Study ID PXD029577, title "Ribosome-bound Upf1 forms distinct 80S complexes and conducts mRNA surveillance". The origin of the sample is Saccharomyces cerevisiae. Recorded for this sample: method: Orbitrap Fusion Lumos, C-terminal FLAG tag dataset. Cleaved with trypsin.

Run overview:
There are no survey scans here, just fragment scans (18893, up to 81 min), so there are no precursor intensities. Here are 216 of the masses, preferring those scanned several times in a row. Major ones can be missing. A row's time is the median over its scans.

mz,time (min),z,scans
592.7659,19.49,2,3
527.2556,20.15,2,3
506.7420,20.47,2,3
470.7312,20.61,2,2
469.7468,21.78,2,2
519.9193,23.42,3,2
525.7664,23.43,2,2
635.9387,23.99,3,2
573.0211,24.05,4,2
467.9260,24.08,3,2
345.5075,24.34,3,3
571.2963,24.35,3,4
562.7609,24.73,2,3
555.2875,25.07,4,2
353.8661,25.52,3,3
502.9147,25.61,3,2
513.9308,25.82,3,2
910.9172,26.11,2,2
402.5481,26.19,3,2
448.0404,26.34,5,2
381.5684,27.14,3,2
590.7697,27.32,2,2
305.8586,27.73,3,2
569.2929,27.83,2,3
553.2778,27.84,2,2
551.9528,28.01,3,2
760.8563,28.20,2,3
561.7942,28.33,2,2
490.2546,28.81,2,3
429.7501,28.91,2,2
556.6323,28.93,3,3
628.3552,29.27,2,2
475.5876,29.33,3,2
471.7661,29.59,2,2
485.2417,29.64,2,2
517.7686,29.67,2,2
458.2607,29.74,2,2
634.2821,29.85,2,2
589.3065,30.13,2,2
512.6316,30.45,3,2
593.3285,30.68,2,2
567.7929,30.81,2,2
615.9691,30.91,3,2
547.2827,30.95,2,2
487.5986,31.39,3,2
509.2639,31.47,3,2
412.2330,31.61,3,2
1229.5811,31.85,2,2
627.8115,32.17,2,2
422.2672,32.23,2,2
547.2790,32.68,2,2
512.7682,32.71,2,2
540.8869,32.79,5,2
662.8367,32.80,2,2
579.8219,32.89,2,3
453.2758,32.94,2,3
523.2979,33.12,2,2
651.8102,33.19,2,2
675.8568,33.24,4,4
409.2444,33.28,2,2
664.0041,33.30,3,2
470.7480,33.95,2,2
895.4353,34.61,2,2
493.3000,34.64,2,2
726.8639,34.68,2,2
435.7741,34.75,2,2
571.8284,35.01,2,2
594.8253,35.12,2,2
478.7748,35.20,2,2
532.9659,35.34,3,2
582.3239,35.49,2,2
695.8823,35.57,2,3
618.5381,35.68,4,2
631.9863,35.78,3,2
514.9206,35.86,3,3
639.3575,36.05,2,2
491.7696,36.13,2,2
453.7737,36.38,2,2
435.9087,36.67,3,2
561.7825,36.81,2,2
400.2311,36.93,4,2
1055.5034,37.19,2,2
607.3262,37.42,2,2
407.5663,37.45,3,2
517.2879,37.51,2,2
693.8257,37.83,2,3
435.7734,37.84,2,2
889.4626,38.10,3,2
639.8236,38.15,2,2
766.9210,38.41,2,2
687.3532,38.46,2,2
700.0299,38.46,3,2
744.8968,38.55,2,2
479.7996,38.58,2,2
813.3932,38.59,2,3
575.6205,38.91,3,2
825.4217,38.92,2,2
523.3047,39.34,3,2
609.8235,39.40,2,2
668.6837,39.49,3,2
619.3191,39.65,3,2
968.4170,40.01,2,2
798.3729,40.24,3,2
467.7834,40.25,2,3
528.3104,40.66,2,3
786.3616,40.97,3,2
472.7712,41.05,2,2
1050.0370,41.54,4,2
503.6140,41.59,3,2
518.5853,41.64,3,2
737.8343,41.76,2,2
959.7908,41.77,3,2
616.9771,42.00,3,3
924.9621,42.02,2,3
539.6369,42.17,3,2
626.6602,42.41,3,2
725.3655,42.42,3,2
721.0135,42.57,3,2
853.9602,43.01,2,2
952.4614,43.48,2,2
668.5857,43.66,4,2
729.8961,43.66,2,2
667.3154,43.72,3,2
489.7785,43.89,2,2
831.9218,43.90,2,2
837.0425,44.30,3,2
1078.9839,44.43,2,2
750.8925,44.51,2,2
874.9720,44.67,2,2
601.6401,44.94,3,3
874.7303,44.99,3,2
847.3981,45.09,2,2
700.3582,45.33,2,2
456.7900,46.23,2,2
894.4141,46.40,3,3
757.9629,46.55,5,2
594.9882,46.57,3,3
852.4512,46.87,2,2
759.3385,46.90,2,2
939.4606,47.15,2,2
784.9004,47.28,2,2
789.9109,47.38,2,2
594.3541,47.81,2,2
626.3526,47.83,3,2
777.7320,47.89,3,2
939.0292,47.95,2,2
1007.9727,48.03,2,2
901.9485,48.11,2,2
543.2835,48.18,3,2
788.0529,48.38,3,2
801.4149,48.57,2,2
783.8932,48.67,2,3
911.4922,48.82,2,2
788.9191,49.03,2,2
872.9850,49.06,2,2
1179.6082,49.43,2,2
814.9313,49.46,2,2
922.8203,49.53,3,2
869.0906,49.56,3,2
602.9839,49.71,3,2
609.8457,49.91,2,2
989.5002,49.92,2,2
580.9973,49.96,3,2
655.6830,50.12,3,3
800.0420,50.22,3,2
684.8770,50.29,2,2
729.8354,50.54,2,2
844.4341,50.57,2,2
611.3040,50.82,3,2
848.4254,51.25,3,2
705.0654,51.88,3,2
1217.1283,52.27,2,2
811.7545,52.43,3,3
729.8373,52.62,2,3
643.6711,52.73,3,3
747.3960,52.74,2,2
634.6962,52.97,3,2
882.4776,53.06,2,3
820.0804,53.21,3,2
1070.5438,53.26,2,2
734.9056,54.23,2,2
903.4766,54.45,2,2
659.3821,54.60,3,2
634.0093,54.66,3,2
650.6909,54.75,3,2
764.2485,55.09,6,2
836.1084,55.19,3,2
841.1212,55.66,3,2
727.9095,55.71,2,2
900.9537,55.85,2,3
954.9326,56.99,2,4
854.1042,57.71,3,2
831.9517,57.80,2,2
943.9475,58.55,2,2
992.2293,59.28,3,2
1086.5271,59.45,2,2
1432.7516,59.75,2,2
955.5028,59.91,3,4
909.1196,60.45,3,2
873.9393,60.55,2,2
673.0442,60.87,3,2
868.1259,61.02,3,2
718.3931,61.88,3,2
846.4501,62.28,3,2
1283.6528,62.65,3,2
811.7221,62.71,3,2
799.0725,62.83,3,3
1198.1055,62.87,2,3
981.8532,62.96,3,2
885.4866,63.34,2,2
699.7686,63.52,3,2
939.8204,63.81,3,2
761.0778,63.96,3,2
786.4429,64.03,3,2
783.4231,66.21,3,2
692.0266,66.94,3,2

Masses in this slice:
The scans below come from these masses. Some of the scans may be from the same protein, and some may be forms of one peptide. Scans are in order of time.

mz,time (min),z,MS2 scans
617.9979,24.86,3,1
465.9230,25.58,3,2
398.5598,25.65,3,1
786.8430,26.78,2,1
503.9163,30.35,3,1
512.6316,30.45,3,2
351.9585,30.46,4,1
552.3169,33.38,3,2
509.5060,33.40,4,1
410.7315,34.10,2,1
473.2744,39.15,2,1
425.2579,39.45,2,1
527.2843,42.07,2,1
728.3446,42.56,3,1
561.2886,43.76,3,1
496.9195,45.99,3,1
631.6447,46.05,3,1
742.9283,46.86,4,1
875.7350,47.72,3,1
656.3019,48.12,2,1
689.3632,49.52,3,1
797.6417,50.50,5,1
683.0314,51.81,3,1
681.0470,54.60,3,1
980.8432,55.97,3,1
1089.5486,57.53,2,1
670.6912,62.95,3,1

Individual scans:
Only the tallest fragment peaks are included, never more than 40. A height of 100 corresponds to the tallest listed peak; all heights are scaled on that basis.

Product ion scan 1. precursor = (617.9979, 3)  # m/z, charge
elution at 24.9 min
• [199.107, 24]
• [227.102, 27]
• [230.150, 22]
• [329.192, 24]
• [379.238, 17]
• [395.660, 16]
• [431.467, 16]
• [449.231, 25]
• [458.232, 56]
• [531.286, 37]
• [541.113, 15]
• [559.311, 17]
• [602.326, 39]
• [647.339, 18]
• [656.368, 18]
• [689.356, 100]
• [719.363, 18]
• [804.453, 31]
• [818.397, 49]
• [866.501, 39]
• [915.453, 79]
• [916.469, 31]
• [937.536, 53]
First choice: TKVTEPPIAPESATTPGR (secure)
Protein: UV excision repair protein RAD23 (RAD23, P32628)
Peak identities: 329.192 [y_3], 531.286 [y_5], 602.326 [y_6], 689.356 [y_7], 818.397 [y_8], 915.453 [y_9], 458.232 [y_9²⁺], 647.339 [y_13²⁺], 230.150 [b_2], 559.311 [b_5], 656.368 [b_6], 866.501 [b_8], 937.536 [b_9], 449.231 [y_9-H2O²⁺], 199.107 [int. TP], 227.102 [int. EP]

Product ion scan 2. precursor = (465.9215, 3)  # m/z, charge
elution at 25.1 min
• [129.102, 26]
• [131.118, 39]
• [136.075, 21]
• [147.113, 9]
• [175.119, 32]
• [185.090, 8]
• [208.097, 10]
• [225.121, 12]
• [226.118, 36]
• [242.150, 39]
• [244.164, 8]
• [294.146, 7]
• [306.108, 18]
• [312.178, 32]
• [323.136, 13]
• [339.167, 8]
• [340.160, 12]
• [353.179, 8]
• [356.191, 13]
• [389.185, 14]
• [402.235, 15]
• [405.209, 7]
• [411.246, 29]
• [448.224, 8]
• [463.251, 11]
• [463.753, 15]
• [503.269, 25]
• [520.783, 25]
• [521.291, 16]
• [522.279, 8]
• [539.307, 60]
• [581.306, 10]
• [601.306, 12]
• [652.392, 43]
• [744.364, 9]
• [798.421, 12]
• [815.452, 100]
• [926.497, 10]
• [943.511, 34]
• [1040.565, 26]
First choice: LQNPQYLQVHR (secure)
Protein: Proteasome activator BLM10 (BLM10, P43583)
Peak identities: 175.119 [y_1], 312.178 [y_2], 411.246 [y_3], 539.307 [y_4], 652.392 [y_5], 815.452 [y_6], 943.511 [y_7], 1040.565 [y_8], 520.783 [y_8²⁺], 242.150 [b_2], 356.191 [b_3], 581.306 [b_5], 744.364 [b_6], 521.291 [y_4-H2O], 522.279 [y_4-NH3], 798.421 [y_6-NH3], 225.121 [b_2-NH3], 339.167 [b_3-NH3], 226.118 [int. PQ], 340.160 [int. QNP], 136.075 [immonium Y]

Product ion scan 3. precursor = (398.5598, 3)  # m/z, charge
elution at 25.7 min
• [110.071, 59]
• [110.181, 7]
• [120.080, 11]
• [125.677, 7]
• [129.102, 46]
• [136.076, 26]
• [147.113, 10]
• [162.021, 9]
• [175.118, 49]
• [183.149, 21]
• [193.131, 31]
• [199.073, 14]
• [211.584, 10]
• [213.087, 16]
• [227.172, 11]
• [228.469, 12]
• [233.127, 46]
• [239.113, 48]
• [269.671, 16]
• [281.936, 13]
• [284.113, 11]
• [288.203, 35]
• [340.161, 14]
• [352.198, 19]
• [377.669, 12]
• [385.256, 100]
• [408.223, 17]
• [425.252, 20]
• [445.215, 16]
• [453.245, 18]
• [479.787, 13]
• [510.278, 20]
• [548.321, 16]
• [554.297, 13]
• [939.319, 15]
First choice: LTHTIENPLR (secure)
Protein: COMPASS component SWD1 (SWD1, P39706)
Peak identities: 175.118 [y_1], 288.203 [y_2], 385.256 [y_3], 193.131 [y_3²⁺], 352.198 [b_3], 453.245 [b_4], 510.278 [b_9²⁺], 548.321 [b_5-H2O], 425.252 [a_4], 239.113 [int. TH], 340.161 [int. THT], 110.071 [immonium H]

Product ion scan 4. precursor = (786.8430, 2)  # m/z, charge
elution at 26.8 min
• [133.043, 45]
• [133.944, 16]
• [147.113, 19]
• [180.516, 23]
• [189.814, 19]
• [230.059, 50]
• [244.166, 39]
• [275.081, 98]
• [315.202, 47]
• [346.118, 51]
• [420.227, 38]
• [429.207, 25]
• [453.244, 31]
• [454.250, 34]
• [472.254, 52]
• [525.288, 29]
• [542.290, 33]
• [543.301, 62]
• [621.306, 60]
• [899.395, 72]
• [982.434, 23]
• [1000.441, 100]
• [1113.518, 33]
First choice: C(cam)NANLTYDSNC(cam)LK (secure)
Protein: Ribosomal lysine N-methyltransferase 4 (RKM4, Q12504)
Peak identities: 147.113 [y_1], 420.227 [y_3], 621.306 [y_5], 899.395 [y_7], 1000.441 [y_8], 1113.518 [y_9], 275.081 [b_2], 346.118 [b_3], 982.434 [y_8-H2O], 133.043 [a_1]

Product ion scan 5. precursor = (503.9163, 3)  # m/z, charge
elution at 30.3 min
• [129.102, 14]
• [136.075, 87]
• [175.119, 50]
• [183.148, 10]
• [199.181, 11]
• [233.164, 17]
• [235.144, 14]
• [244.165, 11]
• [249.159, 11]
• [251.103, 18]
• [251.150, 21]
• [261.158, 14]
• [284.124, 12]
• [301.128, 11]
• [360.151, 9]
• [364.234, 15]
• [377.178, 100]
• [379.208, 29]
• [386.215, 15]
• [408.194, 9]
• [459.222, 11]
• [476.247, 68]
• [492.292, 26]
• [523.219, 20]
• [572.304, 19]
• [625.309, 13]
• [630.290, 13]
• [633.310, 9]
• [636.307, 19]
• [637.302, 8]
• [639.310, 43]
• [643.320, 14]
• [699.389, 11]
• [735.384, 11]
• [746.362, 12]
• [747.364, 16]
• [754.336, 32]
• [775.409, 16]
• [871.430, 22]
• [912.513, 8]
First choice: LQHYTLDYVSDR (secure)
Protein: Proteasome activator BLM10 (BLM10, P43583)
Peak identities: 175.119 [y_1], 377.178 [y_3], 476.247 [y_4], 639.310 [y_5], 754.336 [y_6], 379.208 [b_3], 643.320 [b_5], 871.430 [b_7], 360.151 [y_3-NH3], 459.222 [y_4-NH3], 625.309 [b_5-H2O], 301.128 [int. HY], 136.075 [immonium Y]

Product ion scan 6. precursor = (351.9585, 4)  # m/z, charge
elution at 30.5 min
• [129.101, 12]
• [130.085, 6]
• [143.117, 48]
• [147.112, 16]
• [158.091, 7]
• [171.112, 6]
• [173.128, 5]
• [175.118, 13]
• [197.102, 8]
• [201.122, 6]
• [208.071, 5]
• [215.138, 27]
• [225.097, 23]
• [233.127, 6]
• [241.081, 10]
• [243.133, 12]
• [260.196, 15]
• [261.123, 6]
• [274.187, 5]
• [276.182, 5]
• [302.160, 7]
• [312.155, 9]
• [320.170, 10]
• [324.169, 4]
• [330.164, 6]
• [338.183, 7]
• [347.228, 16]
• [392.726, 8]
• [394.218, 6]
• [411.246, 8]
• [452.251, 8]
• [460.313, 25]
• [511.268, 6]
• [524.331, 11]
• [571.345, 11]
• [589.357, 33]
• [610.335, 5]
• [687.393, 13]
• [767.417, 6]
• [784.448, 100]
First choice: IGIISHPYIHVR (secure)
Protein: Large ribosomal subunit protein uL22m (MRPL22, P53881)
Peak identities: 175.118 [y_1], 274.187 [y_2], 411.246 [y_3], 524.331 [y_4], 687.393 [y_5], 784.448 [y_6], 392.726 [y_6²⁺], 171.112 [b_2], 158.091 [y_1-NH3], 394.218 [y_3-NH3], 767.417 [y_6-NH3], 143.117 [a_2], 173.128 [int. IS-CO], 197.102 [int. SH-CO], 201.122 [int. IS], 225.097 [int. SH], 233.127 [int. PY-CO], 261.123 [int. PY], 320.170 [int. ISH-H2O], 338.183 [int. ISH], 511.268 [int. HPYI], 610.335 [int. PYIHV]

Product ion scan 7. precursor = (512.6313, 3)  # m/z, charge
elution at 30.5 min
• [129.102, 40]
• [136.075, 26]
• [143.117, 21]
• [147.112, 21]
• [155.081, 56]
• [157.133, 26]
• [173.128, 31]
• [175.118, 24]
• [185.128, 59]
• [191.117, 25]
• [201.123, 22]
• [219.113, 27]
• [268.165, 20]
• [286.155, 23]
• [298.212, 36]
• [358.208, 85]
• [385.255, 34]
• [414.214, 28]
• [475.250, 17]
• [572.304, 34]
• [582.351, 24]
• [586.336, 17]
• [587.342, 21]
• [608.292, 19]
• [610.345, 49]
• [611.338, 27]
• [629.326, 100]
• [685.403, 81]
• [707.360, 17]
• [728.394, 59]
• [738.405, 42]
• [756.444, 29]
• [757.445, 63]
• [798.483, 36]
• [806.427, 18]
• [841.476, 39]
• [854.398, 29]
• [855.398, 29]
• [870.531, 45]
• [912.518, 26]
First choice: RAPWVQLGDKPIR (probable)
Protein: Large ribosomal subunit protein uL22m (MRPL22, P53881)
Peak identities: 175.118 [y_1], 385.255 [y_3], 685.403 [y_6], 798.483 [y_7], 610.345 [b_5], 738.405 [b_6], 582.351 [a_5]

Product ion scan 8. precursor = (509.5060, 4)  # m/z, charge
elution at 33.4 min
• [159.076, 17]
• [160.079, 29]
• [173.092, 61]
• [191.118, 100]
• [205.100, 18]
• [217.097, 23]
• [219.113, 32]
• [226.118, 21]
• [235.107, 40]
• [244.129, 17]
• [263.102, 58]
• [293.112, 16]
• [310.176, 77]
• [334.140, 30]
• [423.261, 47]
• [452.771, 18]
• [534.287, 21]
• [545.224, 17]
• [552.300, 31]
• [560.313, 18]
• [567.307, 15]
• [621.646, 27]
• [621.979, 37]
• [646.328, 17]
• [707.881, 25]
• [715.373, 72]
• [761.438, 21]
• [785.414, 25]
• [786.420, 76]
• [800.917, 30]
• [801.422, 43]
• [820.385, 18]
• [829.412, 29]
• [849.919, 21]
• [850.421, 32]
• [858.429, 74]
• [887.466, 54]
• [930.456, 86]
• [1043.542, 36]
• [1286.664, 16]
First choice: TAFDADKDKITNYELYK (secure)
Protein: Protein EMP47 (EMP47, P43555)
Peak identities: 310.176 [y_2], 423.261 [y_3], 552.300 [y_4], 715.373 [y_5], 829.412 [y_6], 930.456 [y_7], 1043.542 [y_8], 1286.664 [y_10], 707.881 [y_11²⁺], 800.917 [y_13²⁺], 534.287 [y_13³⁺], 858.429 [y_14²⁺], 621.646 [y_15³⁺], 173.092 [b_2], 849.919 [y_14-NH3²⁺], 191.118 [int. AF-CO], 219.113 [int. AF], 235.107 [int. FD-CO], 244.129 [int. DK], 263.102 [int. FD], 293.112 [int. YE], 334.140 [int. AFD], 621.979 [y_15³⁺ M+1], 801.422 [y_13²⁺ M+1], 850.421 [y_14-NH3²⁺ M+1]

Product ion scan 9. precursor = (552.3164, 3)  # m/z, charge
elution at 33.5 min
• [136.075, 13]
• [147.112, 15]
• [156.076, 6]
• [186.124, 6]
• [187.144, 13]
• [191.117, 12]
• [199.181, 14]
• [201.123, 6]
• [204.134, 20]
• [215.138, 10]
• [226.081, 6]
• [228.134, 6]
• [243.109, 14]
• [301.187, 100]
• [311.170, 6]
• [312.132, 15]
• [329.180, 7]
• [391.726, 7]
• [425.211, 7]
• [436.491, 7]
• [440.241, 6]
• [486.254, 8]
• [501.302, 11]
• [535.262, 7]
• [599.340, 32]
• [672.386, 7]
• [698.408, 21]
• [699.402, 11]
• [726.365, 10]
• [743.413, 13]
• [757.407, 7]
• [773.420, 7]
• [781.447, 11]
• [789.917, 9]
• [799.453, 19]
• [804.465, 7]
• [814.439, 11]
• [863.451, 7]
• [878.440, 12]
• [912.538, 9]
First choice: KVEELVTLNQSIPGK (secure)
Protein: Myo-inositol transporter 1 (ITR1, P30605)
Peak identities: 147.112 [y_1], 204.134 [y_2], 301.187 [y_3], 501.302 [y_5], 486.254 [b_4], 599.340 [b_5], 698.408 [b_6], 799.453 [b_7], 912.538 [b_8], 186.124 [y_2-H2O], 781.447 [b_7-H2O], 187.144 [int. TL-CO], 201.123 [int. VT], 215.138 [int. TL], 228.134 [int. LN], 243.109 [int. NQ], 311.170 [int. TLN-H2O], 329.180 [int. TLN]

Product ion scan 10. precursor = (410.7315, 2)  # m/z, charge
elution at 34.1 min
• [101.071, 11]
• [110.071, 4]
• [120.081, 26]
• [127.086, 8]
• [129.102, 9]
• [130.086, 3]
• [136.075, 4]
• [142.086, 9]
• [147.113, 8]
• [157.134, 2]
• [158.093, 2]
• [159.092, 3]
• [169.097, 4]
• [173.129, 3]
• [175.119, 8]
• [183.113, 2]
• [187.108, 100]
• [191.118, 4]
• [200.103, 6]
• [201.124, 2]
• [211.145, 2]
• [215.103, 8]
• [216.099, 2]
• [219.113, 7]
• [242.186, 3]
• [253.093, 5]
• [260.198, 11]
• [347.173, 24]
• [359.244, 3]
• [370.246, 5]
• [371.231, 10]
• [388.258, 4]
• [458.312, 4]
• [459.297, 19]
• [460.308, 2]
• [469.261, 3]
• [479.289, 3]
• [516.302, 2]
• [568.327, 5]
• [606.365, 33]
First choice: DVFAQLK (secure)
Protein: Enhancer of mRNA-decapping protein 3 (EDC3, P39998)
Peak identities: 147.113 [y_1], 260.198 [y_2], 388.258 [y_3], 459.297 [y_4], 606.365 [y_5], 215.103 [b_2], 129.102 [y_1-H2O], 130.086 [y_1-NH3], 242.186 [y_2-H2O], 370.246 [y_3-H2O], 371.231 [y_3-NH3], 187.108 [a_2], 191.118 [int. FA-CO], 200.103 [int. AQ], 219.113 [int. FA], 347.173 [int. FAQ], 101.071 [immonium Q], 120.081 [immonium F]

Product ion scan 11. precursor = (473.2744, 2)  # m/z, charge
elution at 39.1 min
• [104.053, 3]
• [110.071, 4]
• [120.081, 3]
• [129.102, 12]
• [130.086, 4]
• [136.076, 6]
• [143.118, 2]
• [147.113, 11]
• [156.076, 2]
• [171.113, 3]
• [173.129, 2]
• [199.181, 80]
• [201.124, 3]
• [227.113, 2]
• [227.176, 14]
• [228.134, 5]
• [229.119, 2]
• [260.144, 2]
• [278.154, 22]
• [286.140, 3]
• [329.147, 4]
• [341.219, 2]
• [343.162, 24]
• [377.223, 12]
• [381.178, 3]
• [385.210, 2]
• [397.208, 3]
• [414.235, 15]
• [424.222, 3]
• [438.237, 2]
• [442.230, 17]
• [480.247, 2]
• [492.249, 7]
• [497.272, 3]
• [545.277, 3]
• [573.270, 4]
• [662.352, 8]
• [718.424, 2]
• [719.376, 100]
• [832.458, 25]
First choice: LLGGLDVMK (secure)
Protein: Large ribosomal subunit protein uL22m (MRPL22, P53881)
Peak identities: 147.113 [y_1], 278.154 [y_2], 377.223 [y_3], 492.249 [y_4], 662.352 [y_6], 719.376 [y_7], 832.458 [y_8], 227.176 [b_2], 341.219 [b_4], 129.102 [y_1-H2O], 130.086 [y_1-NH3], 260.144 [y_2-H2O], 199.181 [a_2], 143.118 [int. LG-CO], 171.113 [int. LG], 201.124 [int. LD-CO], 228.134 [int. LGG], 229.119 [int. LD], 286.140 [int. GLD], 343.162 [int. GGLD], 385.210 [int. GLDV], 104.053 [immonium M]

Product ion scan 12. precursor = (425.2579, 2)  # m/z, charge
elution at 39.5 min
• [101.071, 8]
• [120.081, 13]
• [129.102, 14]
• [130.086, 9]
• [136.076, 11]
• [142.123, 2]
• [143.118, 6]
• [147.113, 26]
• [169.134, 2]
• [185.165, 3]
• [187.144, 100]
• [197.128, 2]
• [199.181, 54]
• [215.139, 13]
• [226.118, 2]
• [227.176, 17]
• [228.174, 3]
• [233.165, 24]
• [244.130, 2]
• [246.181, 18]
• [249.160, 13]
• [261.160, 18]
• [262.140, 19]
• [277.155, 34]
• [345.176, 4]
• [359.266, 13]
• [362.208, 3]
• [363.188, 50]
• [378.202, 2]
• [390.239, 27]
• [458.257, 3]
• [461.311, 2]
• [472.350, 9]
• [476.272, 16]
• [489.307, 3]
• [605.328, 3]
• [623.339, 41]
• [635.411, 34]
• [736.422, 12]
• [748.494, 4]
First choice: LLFITDK (secure)
Protein: Large ribosomal subunit protein uL4m (YML6, P51998)
Peak identities: 147.113 [y_1], 262.140 [y_2], 363.188 [y_3], 476.272 [y_4], 623.339 [y_5], 736.422 [y_6], 227.176 [b_2], 129.102 [y_1-H2O], 130.086 [y_1-NH3], 244.130 [y_2-H2O], 345.176 [y_3-H2O], 458.257 [y_4-H2O], 605.328 [y_5-H2O], 199.181 [a_2], 233.165 [int. LF-CO], 261.160 [int. LF], 362.208 [int. FIT], 120.081 [immonium F]
Probable second peptide in the scan: TLYLLVK (2+, m/z 425.28): 215.139 [b_2], 246.181 [y_2], 359.266 [y_3], 378.202 [b_3], 472.350 [y_4], 635.411 [y_5], 748.494 [y_6]

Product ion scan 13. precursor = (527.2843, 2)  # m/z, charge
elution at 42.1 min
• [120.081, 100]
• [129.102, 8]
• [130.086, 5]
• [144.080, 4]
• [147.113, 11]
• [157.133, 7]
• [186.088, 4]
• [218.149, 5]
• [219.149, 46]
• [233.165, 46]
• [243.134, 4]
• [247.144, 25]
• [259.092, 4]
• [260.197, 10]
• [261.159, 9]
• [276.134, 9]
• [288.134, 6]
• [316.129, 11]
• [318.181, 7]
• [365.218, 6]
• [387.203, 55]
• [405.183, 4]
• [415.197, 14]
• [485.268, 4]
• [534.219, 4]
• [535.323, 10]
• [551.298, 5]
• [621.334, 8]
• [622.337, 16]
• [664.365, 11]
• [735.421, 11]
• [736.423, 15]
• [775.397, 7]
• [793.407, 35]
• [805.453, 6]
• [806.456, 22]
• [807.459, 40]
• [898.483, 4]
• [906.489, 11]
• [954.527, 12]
First choice: FLEEFQLK (probable)
Protein: Large ribosomal subunit protein uL4m (YML6, P51998) (or a close relative)
Peak identities: 147.113 [y_1], 260.197 [y_2], 535.323 [y_4], 664.365 [y_5], 793.407 [y_6], 906.489 [y_7], 261.159 [b_2], 129.102 [y_1-H2O], 130.086 [y_1-NH3], 775.397 [y_6-H2O], 233.165 [a_2], 243.134 [int. LE], 259.092 [int. EE], 276.134 [int. FQ], 534.219 [int. EEFQ], 120.081 [immonium F]

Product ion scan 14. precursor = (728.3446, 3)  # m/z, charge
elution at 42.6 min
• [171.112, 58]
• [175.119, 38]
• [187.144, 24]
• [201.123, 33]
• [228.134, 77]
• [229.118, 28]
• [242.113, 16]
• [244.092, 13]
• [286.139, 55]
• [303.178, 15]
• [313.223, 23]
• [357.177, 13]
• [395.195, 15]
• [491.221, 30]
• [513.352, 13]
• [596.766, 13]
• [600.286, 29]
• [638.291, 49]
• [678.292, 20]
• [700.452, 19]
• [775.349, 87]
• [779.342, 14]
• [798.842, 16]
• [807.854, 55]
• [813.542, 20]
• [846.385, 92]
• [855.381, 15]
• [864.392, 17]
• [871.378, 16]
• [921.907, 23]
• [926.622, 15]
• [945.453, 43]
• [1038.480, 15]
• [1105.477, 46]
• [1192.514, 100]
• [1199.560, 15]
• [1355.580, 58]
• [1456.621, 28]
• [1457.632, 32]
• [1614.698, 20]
First choice: AVGIDLGTTYSC(cam)VAHFSNDR (secure)
Protein: Heat shock protein SSA2 (SSA2, P10592) (or a close relative)
Peak identities: 175.119 [y_1], 491.221 [y_4], 638.291 [y_5], 775.349 [y_6], 846.385 [y_7], 945.453 [y_8], 1105.477 [y_9], 1192.514 [y_10], 596.766 [y_10²⁺], 1355.580 [y_11], 678.292 [y_11²⁺], 1456.621 [y_12], 779.342 [y_13²⁺], 1614.698 [y_14], 807.854 [y_14²⁺], 864.392 [y_15²⁺], 921.907 [y_16²⁺], 171.112 [b_2], 228.134 [b_3], 798.842 [y_14-H2O²⁺], 855.381 [y_15-H2O²⁺], 201.123 [int. ID-CO], 229.118 [int. ID], 286.139 [int. GID], 1457.632 [y_12 M+1]

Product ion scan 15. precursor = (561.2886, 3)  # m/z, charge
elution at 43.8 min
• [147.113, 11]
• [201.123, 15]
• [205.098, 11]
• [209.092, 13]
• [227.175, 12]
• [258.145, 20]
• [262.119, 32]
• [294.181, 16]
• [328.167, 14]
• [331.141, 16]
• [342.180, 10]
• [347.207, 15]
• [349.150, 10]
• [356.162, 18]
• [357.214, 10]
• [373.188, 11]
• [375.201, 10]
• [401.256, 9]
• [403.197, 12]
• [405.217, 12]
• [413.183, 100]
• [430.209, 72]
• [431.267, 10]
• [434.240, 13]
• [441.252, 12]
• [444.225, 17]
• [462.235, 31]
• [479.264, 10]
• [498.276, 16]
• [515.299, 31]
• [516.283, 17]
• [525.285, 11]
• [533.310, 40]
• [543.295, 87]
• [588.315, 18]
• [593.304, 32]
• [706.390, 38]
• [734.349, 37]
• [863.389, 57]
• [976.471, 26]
First choice: TFRVDDELLNNAFK (secure)
Protein: Proteasome activator BLM10 (BLM10, P43583)
Peak identities: 147.113 [y_1], 294.181 [y_2], 479.264 [y_4], 593.304 [y_5], 706.390 [y_6], 734.349 [b_6], 863.389 [b_7], 976.471 [b_8], 347.207 [y_3-H2O], 462.235 [y_4-NH3]

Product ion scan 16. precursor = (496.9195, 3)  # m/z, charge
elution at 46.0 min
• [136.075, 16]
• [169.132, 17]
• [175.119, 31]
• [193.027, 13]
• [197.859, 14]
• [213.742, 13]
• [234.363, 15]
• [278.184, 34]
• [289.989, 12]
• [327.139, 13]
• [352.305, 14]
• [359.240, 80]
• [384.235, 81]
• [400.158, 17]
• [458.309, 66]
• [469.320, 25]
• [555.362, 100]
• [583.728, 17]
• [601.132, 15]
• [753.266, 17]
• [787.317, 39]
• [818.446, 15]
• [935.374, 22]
First choice: NC(cam)LHFDFPVALR (probable)
Protein: Proteasome activator BLM10 (BLM10, P43583)
Peak identities: 175.119 [y_1], 359.240 [y_3], 458.309 [y_4], 555.362 [y_5], 278.184 [y_5²⁺], 787.317 [b_6], 400.158 [int. HFD]

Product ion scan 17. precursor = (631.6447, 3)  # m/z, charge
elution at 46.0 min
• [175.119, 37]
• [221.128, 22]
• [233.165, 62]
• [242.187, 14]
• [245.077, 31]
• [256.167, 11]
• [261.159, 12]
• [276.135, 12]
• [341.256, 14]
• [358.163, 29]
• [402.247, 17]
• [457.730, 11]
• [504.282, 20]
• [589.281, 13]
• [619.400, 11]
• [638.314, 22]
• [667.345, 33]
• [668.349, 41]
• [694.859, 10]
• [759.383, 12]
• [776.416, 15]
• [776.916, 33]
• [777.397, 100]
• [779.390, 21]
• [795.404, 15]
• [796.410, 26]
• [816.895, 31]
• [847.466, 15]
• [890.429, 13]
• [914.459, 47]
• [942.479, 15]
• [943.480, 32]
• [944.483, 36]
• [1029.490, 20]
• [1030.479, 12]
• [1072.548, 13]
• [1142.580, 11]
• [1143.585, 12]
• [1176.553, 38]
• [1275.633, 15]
First choice: LFDELVFDHPYDQVR (secure)
Protein: Proteasome activator BLM10 (BLM10, P43583)
Peak identities: 175.119 [y_1], 402.247 [y_3], 777.397 [y_6], 914.459 [y_7], 457.730 [y_7²⁺], 1029.490 [y_8], 1176.553 [y_9], 1275.633 [y_10], 638.314 [y_10²⁺], 694.859 [y_11²⁺], 759.383 [y_12²⁺], 816.895 [y_13²⁺], 890.429 [y_14²⁺], 261.159 [b_2], 233.165 [a_2], 245.077 [int. DE], 358.163 [int. DEL]

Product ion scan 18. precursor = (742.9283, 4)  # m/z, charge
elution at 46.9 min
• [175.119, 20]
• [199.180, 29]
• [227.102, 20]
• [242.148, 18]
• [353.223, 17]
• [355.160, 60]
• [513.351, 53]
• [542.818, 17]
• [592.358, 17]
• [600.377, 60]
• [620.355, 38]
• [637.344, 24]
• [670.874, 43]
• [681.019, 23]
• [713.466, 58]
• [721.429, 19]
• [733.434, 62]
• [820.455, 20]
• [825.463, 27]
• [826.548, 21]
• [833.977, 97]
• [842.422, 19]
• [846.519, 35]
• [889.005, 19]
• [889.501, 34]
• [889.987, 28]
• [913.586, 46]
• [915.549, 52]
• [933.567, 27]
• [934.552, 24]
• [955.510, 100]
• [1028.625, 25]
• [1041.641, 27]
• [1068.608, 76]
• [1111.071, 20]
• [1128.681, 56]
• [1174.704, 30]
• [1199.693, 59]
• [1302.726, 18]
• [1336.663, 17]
First choice: LLQQHIISLQQPEQLASQSLLSPLKR (secure)
Protein: Large ribosomal subunit protein uL22m (MRPL22, P53881)
Peak identities: 175.119 [y_1], 513.351 [y_4], 600.377 [y_5], 713.466 [y_6], 826.548 [y_7], 913.586 [y_8], 1041.641 [y_9], 1128.681 [y_10], 1199.693 [y_11], 833.977 [y_15²⁺], 620.355 [b_5], 733.434 [b_6], 846.519 [b_7], 1174.704 [b_10], 825.463 [y_15-NH3²⁺], 889.005 [y_16-H2O²⁺], 889.501 [y_16-NH3²⁺], 915.549 [b_8-H2O], 1028.625 [b_9-H2O], 820.455 [b_14-NH3²⁺], 199.180 [a_2], 592.358 [a_5], 227.102 [int. PE], 242.148 [int. LQ], 355.160 [int. QPE]

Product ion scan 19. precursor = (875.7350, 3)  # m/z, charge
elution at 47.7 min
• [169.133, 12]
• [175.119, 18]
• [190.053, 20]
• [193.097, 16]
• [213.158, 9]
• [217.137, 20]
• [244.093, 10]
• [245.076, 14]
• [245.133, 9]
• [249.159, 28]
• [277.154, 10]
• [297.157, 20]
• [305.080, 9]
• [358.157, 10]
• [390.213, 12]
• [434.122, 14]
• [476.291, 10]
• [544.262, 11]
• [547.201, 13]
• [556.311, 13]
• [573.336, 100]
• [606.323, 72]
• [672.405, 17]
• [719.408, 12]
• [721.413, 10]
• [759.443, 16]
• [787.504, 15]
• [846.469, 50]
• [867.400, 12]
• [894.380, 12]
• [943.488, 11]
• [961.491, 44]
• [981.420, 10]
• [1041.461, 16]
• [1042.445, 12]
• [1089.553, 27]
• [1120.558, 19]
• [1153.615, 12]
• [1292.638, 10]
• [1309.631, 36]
First choice: IYDQSFASC(cam)LMGYQDSSVPSTIR (probable)
Protein: Protein EMP47 (EMP47, P43555)
Peak identities: 175.119 [y_1], 573.336 [y_5], 672.405 [y_6], 759.443 [y_7], 846.469 [y_8], 961.491 [y_9], 1089.553 [y_10], 1309.631 [y_12], 277.154 [b_2], 556.311 [y_5-NH3], 943.488 [y_9-H2O], 249.159 [a_2], 217.137 [int. LM-CO], 244.093 [int. DQ], 245.133 [int. LM]

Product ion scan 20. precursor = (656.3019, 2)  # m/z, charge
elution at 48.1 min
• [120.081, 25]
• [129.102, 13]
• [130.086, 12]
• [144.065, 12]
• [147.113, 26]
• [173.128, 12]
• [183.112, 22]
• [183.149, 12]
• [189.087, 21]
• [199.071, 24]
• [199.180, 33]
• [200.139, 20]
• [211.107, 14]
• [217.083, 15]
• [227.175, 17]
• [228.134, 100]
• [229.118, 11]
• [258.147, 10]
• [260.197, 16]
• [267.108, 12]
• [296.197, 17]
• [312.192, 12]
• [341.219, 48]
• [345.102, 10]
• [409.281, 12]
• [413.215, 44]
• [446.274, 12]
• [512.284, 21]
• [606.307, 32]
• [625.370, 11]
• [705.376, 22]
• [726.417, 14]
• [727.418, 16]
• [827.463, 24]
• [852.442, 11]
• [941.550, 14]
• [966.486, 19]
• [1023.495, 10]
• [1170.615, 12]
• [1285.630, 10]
First choice: DTENFVC(cam)WLK (probable)
Protein: Ribosomal lysine N-methyltransferase 4 (RKM4, Q12504)
Peak identities: 147.113 [y_1], 260.197 [y_2], 446.274 [y_3], 606.307 [y_4], 705.376 [y_5], 852.442 [y_6], 966.486 [y_7], 217.083 [b_2], 129.102 [y_1-H2O], 130.086 [y_1-NH3], 199.071 [b_2-H2O], 189.087 [a_2], 120.081 [immonium F]

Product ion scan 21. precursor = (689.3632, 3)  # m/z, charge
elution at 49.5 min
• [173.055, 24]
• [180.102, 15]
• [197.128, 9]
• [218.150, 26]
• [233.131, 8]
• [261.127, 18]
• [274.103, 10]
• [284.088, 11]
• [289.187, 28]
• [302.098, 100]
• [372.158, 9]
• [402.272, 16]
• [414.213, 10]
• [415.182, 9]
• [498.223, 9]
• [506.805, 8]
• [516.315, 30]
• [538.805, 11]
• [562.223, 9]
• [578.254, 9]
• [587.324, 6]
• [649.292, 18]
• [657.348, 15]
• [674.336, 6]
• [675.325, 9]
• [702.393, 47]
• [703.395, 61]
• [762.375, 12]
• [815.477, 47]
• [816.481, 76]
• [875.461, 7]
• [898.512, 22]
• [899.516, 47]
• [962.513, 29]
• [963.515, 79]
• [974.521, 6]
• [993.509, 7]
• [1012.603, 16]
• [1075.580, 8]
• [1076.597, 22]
First choice: LQNSNPEPLVVILASDSNR (probable)
Protein: Enhancer of mRNA-decapping protein 3 (EDC3, P39998)
Peak identities: 578.254 [y_5], 649.292 [y_6], 762.375 [y_7], 875.461 [y_8], 974.521 [y_9], 993.509 [b_9]

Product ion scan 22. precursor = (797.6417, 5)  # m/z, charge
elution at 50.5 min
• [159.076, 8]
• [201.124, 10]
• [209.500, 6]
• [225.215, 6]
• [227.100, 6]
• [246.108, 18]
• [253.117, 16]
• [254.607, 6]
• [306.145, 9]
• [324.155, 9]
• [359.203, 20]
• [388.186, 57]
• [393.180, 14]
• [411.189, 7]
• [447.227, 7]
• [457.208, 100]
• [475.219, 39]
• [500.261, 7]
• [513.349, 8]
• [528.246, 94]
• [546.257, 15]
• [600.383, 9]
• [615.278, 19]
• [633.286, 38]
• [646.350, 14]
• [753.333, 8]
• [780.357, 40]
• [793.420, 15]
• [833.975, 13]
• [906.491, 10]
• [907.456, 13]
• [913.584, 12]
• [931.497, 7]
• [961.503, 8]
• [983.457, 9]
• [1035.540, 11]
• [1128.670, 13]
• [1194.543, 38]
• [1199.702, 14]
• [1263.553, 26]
Compared with scan 18, this peptide measures about 1015.49 Da heavier. Recurring here: that scan's y_4, y_5, y_8, y_10, y_11 and y_15²⁺.
First choice: DSITIENDKLLQQHIISLQQPEQLASQSLLSPLKR (uncertain)
Protein: Large ribosomal subunit protein uL22m (MRPL22, P53881), if the peptide is right
Peak identities: 513.349 [y_4], 600.383 [y_5], 913.584 [y_8], 1128.670 [y_10], 1199.702 [y_11], 833.975 [y_15²⁺], 931.497 [b_16²⁺]

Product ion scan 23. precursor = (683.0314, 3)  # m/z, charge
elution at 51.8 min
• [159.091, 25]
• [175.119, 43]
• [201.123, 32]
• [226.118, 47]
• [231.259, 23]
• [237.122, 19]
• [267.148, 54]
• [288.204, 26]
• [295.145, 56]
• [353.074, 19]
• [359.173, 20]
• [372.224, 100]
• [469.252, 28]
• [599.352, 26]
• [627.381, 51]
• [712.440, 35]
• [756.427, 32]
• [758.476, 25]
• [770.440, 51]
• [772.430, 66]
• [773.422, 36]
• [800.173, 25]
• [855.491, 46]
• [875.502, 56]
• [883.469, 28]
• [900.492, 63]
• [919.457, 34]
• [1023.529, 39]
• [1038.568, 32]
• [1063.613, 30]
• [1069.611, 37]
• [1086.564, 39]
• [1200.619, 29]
First choice: FFLATAPVNWQENQIIR (probable)
Protein: Protein STE12 (STE12, P13574)
Peak identities: 175.119 [y_1], 288.204 [y_2], 772.430 [y_6], 900.492 [y_7], 1086.564 [y_8], 1200.619 [y_9], 295.145 [b_2], 883.469 [y_7-NH3], 267.148 [a_2], 159.091 [immonium W]
Probable second peptide in the scan: GLTYNDTMLYYLNLPQK (3+, m/z 683.01): 372.224 [y_3], 599.352 [y_5], 712.440 [y_6], 875.502 [y_7], 1038.568 [y_8]

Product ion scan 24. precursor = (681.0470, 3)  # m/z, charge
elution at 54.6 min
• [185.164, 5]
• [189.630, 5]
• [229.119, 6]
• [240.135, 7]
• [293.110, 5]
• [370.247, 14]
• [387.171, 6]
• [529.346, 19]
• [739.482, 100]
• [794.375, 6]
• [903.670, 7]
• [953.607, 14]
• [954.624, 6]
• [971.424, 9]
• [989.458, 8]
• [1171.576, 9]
First choice: EKDPNYELVTIPLAALVR (uncertain)
Protein: Proteasome activator BLM10 (BLM10, P43583), if the peptide is right
Peak identities: 529.346 [y_5], 739.482 [y_7], 370.247 [y_7²⁺], 953.607 [y_9], 989.458 [b_8], 240.135 [b_2-H2O], 293.110 [int. YE]

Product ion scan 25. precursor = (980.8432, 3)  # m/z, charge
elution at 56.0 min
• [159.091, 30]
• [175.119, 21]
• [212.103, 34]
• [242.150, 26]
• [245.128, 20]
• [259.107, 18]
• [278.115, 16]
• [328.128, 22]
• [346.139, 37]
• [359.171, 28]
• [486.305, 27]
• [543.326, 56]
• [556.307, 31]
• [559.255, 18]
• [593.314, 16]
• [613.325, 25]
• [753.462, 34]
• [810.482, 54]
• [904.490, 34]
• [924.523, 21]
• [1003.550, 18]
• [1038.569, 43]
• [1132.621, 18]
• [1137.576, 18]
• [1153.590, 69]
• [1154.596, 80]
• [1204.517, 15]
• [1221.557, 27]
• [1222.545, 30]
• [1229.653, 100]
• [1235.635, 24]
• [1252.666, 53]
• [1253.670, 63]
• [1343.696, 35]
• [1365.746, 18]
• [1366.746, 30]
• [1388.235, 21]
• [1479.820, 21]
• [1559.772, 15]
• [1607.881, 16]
First choice: QLYNGPVNYDGLQLLVDNNGPLGPTLR (probable)
Protein: Protein EMP47 (EMP47, P43555)
Peak identities: 175.119 [y_1], 486.305 [y_4], 543.326 [y_5], 753.462 [y_7], 810.482 [y_8], 924.523 [y_9], 1038.569 [y_10], 1153.590 [y_11], 1252.666 [y_12], 1365.746 [y_13], 242.150 [b_2], 1221.557 [b_11], 1235.635 [y_12-NH3], 559.255 [b_5-NH3], 1204.517 [b_11-NH3], 1154.596 [y_11 M+1], 1253.670 [y_12 M+1], 1366.746 [y_13 M+1]

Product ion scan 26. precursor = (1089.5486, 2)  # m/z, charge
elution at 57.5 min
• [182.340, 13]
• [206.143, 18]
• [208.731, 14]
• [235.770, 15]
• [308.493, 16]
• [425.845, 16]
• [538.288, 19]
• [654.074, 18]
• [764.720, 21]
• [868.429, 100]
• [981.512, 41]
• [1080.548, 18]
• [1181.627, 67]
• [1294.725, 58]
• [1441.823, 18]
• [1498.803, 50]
First choice: TTESNFGFITVLPGAFSAYR (probable)
Protein: Chitin synthase 1 (CHS1, P08004)
Peak identities: 868.429 [y_8], 981.512 [y_9], 1181.627 [y_11], 1498.803 [y_14], 1080.548 [prec-H2O²⁺]

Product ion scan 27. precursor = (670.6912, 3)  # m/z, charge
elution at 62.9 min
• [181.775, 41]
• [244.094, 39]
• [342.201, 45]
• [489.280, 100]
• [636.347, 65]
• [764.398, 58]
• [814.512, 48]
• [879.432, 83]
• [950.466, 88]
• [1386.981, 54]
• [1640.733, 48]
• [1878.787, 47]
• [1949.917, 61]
First choice: ILIDLYDTLADQFINSR (probable)
Protein: Proteasome activator BLM10 (BLM10, P43583)
Peak identities: 489.280 [y_4], 636.347 [y_5], 764.398 [y_6], 879.432 [y_7], 950.466 [y_8], 244.094 [int. DQ], 342.201 [int. LID]

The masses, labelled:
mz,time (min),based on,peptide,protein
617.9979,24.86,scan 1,TKVTEPPIAPESATTPGR,RAD23
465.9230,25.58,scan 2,LQNPQYLQVHR,BLM10
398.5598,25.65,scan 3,LTHTIENPLR,SWD1
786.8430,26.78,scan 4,C(cam)NANLTYDSNC(cam)LK,RKM4
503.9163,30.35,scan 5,LQHYTLDYVSDR,BLM10
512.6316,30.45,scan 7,RAPWVQLGDKPIR,MRPL22
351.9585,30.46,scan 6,IGIISHPYIHVR,MRPL22
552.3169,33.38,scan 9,KVEELVTLNQSIPGK,ITR1
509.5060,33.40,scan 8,TAFDADKDKITNYELYK,EMP47
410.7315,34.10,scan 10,DVFAQLK,EDC3
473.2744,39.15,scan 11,LLGGLDVMK,MRPL22
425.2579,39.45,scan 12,LLFITDK,YML6
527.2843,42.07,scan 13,FLEEFQLK,YML6 (or a close relative)
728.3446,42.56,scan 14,AVGIDLGTTYSC(cam)VAHFSNDR,SSA2 (or a close relative)
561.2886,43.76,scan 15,TFRVDDELLNNAFK,BLM10
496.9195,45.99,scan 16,NC(cam)LHFDFPVALR,BLM10
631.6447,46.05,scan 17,LFDELVFDHPYDQVR,BLM10
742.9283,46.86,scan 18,LLQQHIISLQQPEQLASQSLLSPLKR,MRPL22
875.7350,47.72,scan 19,IYDQSFASC(cam)LMGYQDSSVPSTIR,EMP47
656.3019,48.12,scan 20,DTENFVC(cam)WLK,RKM4
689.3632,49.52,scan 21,LQNSNPEPLVVILASDSNR,EDC3
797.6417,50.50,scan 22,DSITIENDKLLQQHIISLQQPEQLASQSLLSPLKR (uncertain),"MRPL22, if the peptide is right"
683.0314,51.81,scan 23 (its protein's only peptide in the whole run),FFLATAPVNWQENQIIR,STE12 (rests on one peptide)
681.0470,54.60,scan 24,EKDPNYELVTIPLAALVR (uncertain),"BLM10, if the peptide is right"
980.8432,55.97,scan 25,QLYNGPVNYDGLQLLVDNNGPLGPTLR,EMP47
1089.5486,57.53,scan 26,TTESNFGFITVLPGAFSAYR,CHS1
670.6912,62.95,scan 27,ILIDLYDTLADQFINSR,BLM10

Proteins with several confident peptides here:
- Scans 2, 5, 15, 16, 17 and 27: 6 peptides of Proteasome activator BLM10 (BLM10, P43583). These scans cover residues 86-97, 249-260, 619-635, 732-745, 1164-1174 and 1784-1798 of its 2143 residues. Scan 24 may belong here too.
- Scans 4 and 20: 2 peptides of Ribosomal lysine N-methyltransferase 4 (RKM4, Q12504). These scans cover residues 7-16 and 235-247 of its 494 residues.
- Scans 6, 7, 11 and 18: 4 peptides of Large ribosomal subunit protein uL22m (MRPL22, P53881). These scans cover residues 93-118, 183-191, 253-264 and 288-300 of its 309 residues. Scan 22 may belong here too.
- Scans 8, 19 and 25: 3 peptides of Protein EMP47 (EMP47, P43555). These scans cover residues 130-156, 171-193 and 290-306 of its 445 residues.
- Scans 10 and 21: 2 peptides of Enhancer of mRNA-decapping protein 3 (EDC3, P39998). These scans cover residues 118-124 and 332-350 of its 551 residues.
- Scans 12 and 13: 2 peptides of Large ribosomal subunit protein uL4m (YML6, P51998). These scans cover residues 210-217 and 221-227 of its 286 residues. 1 of the peptides could also come from a close relative.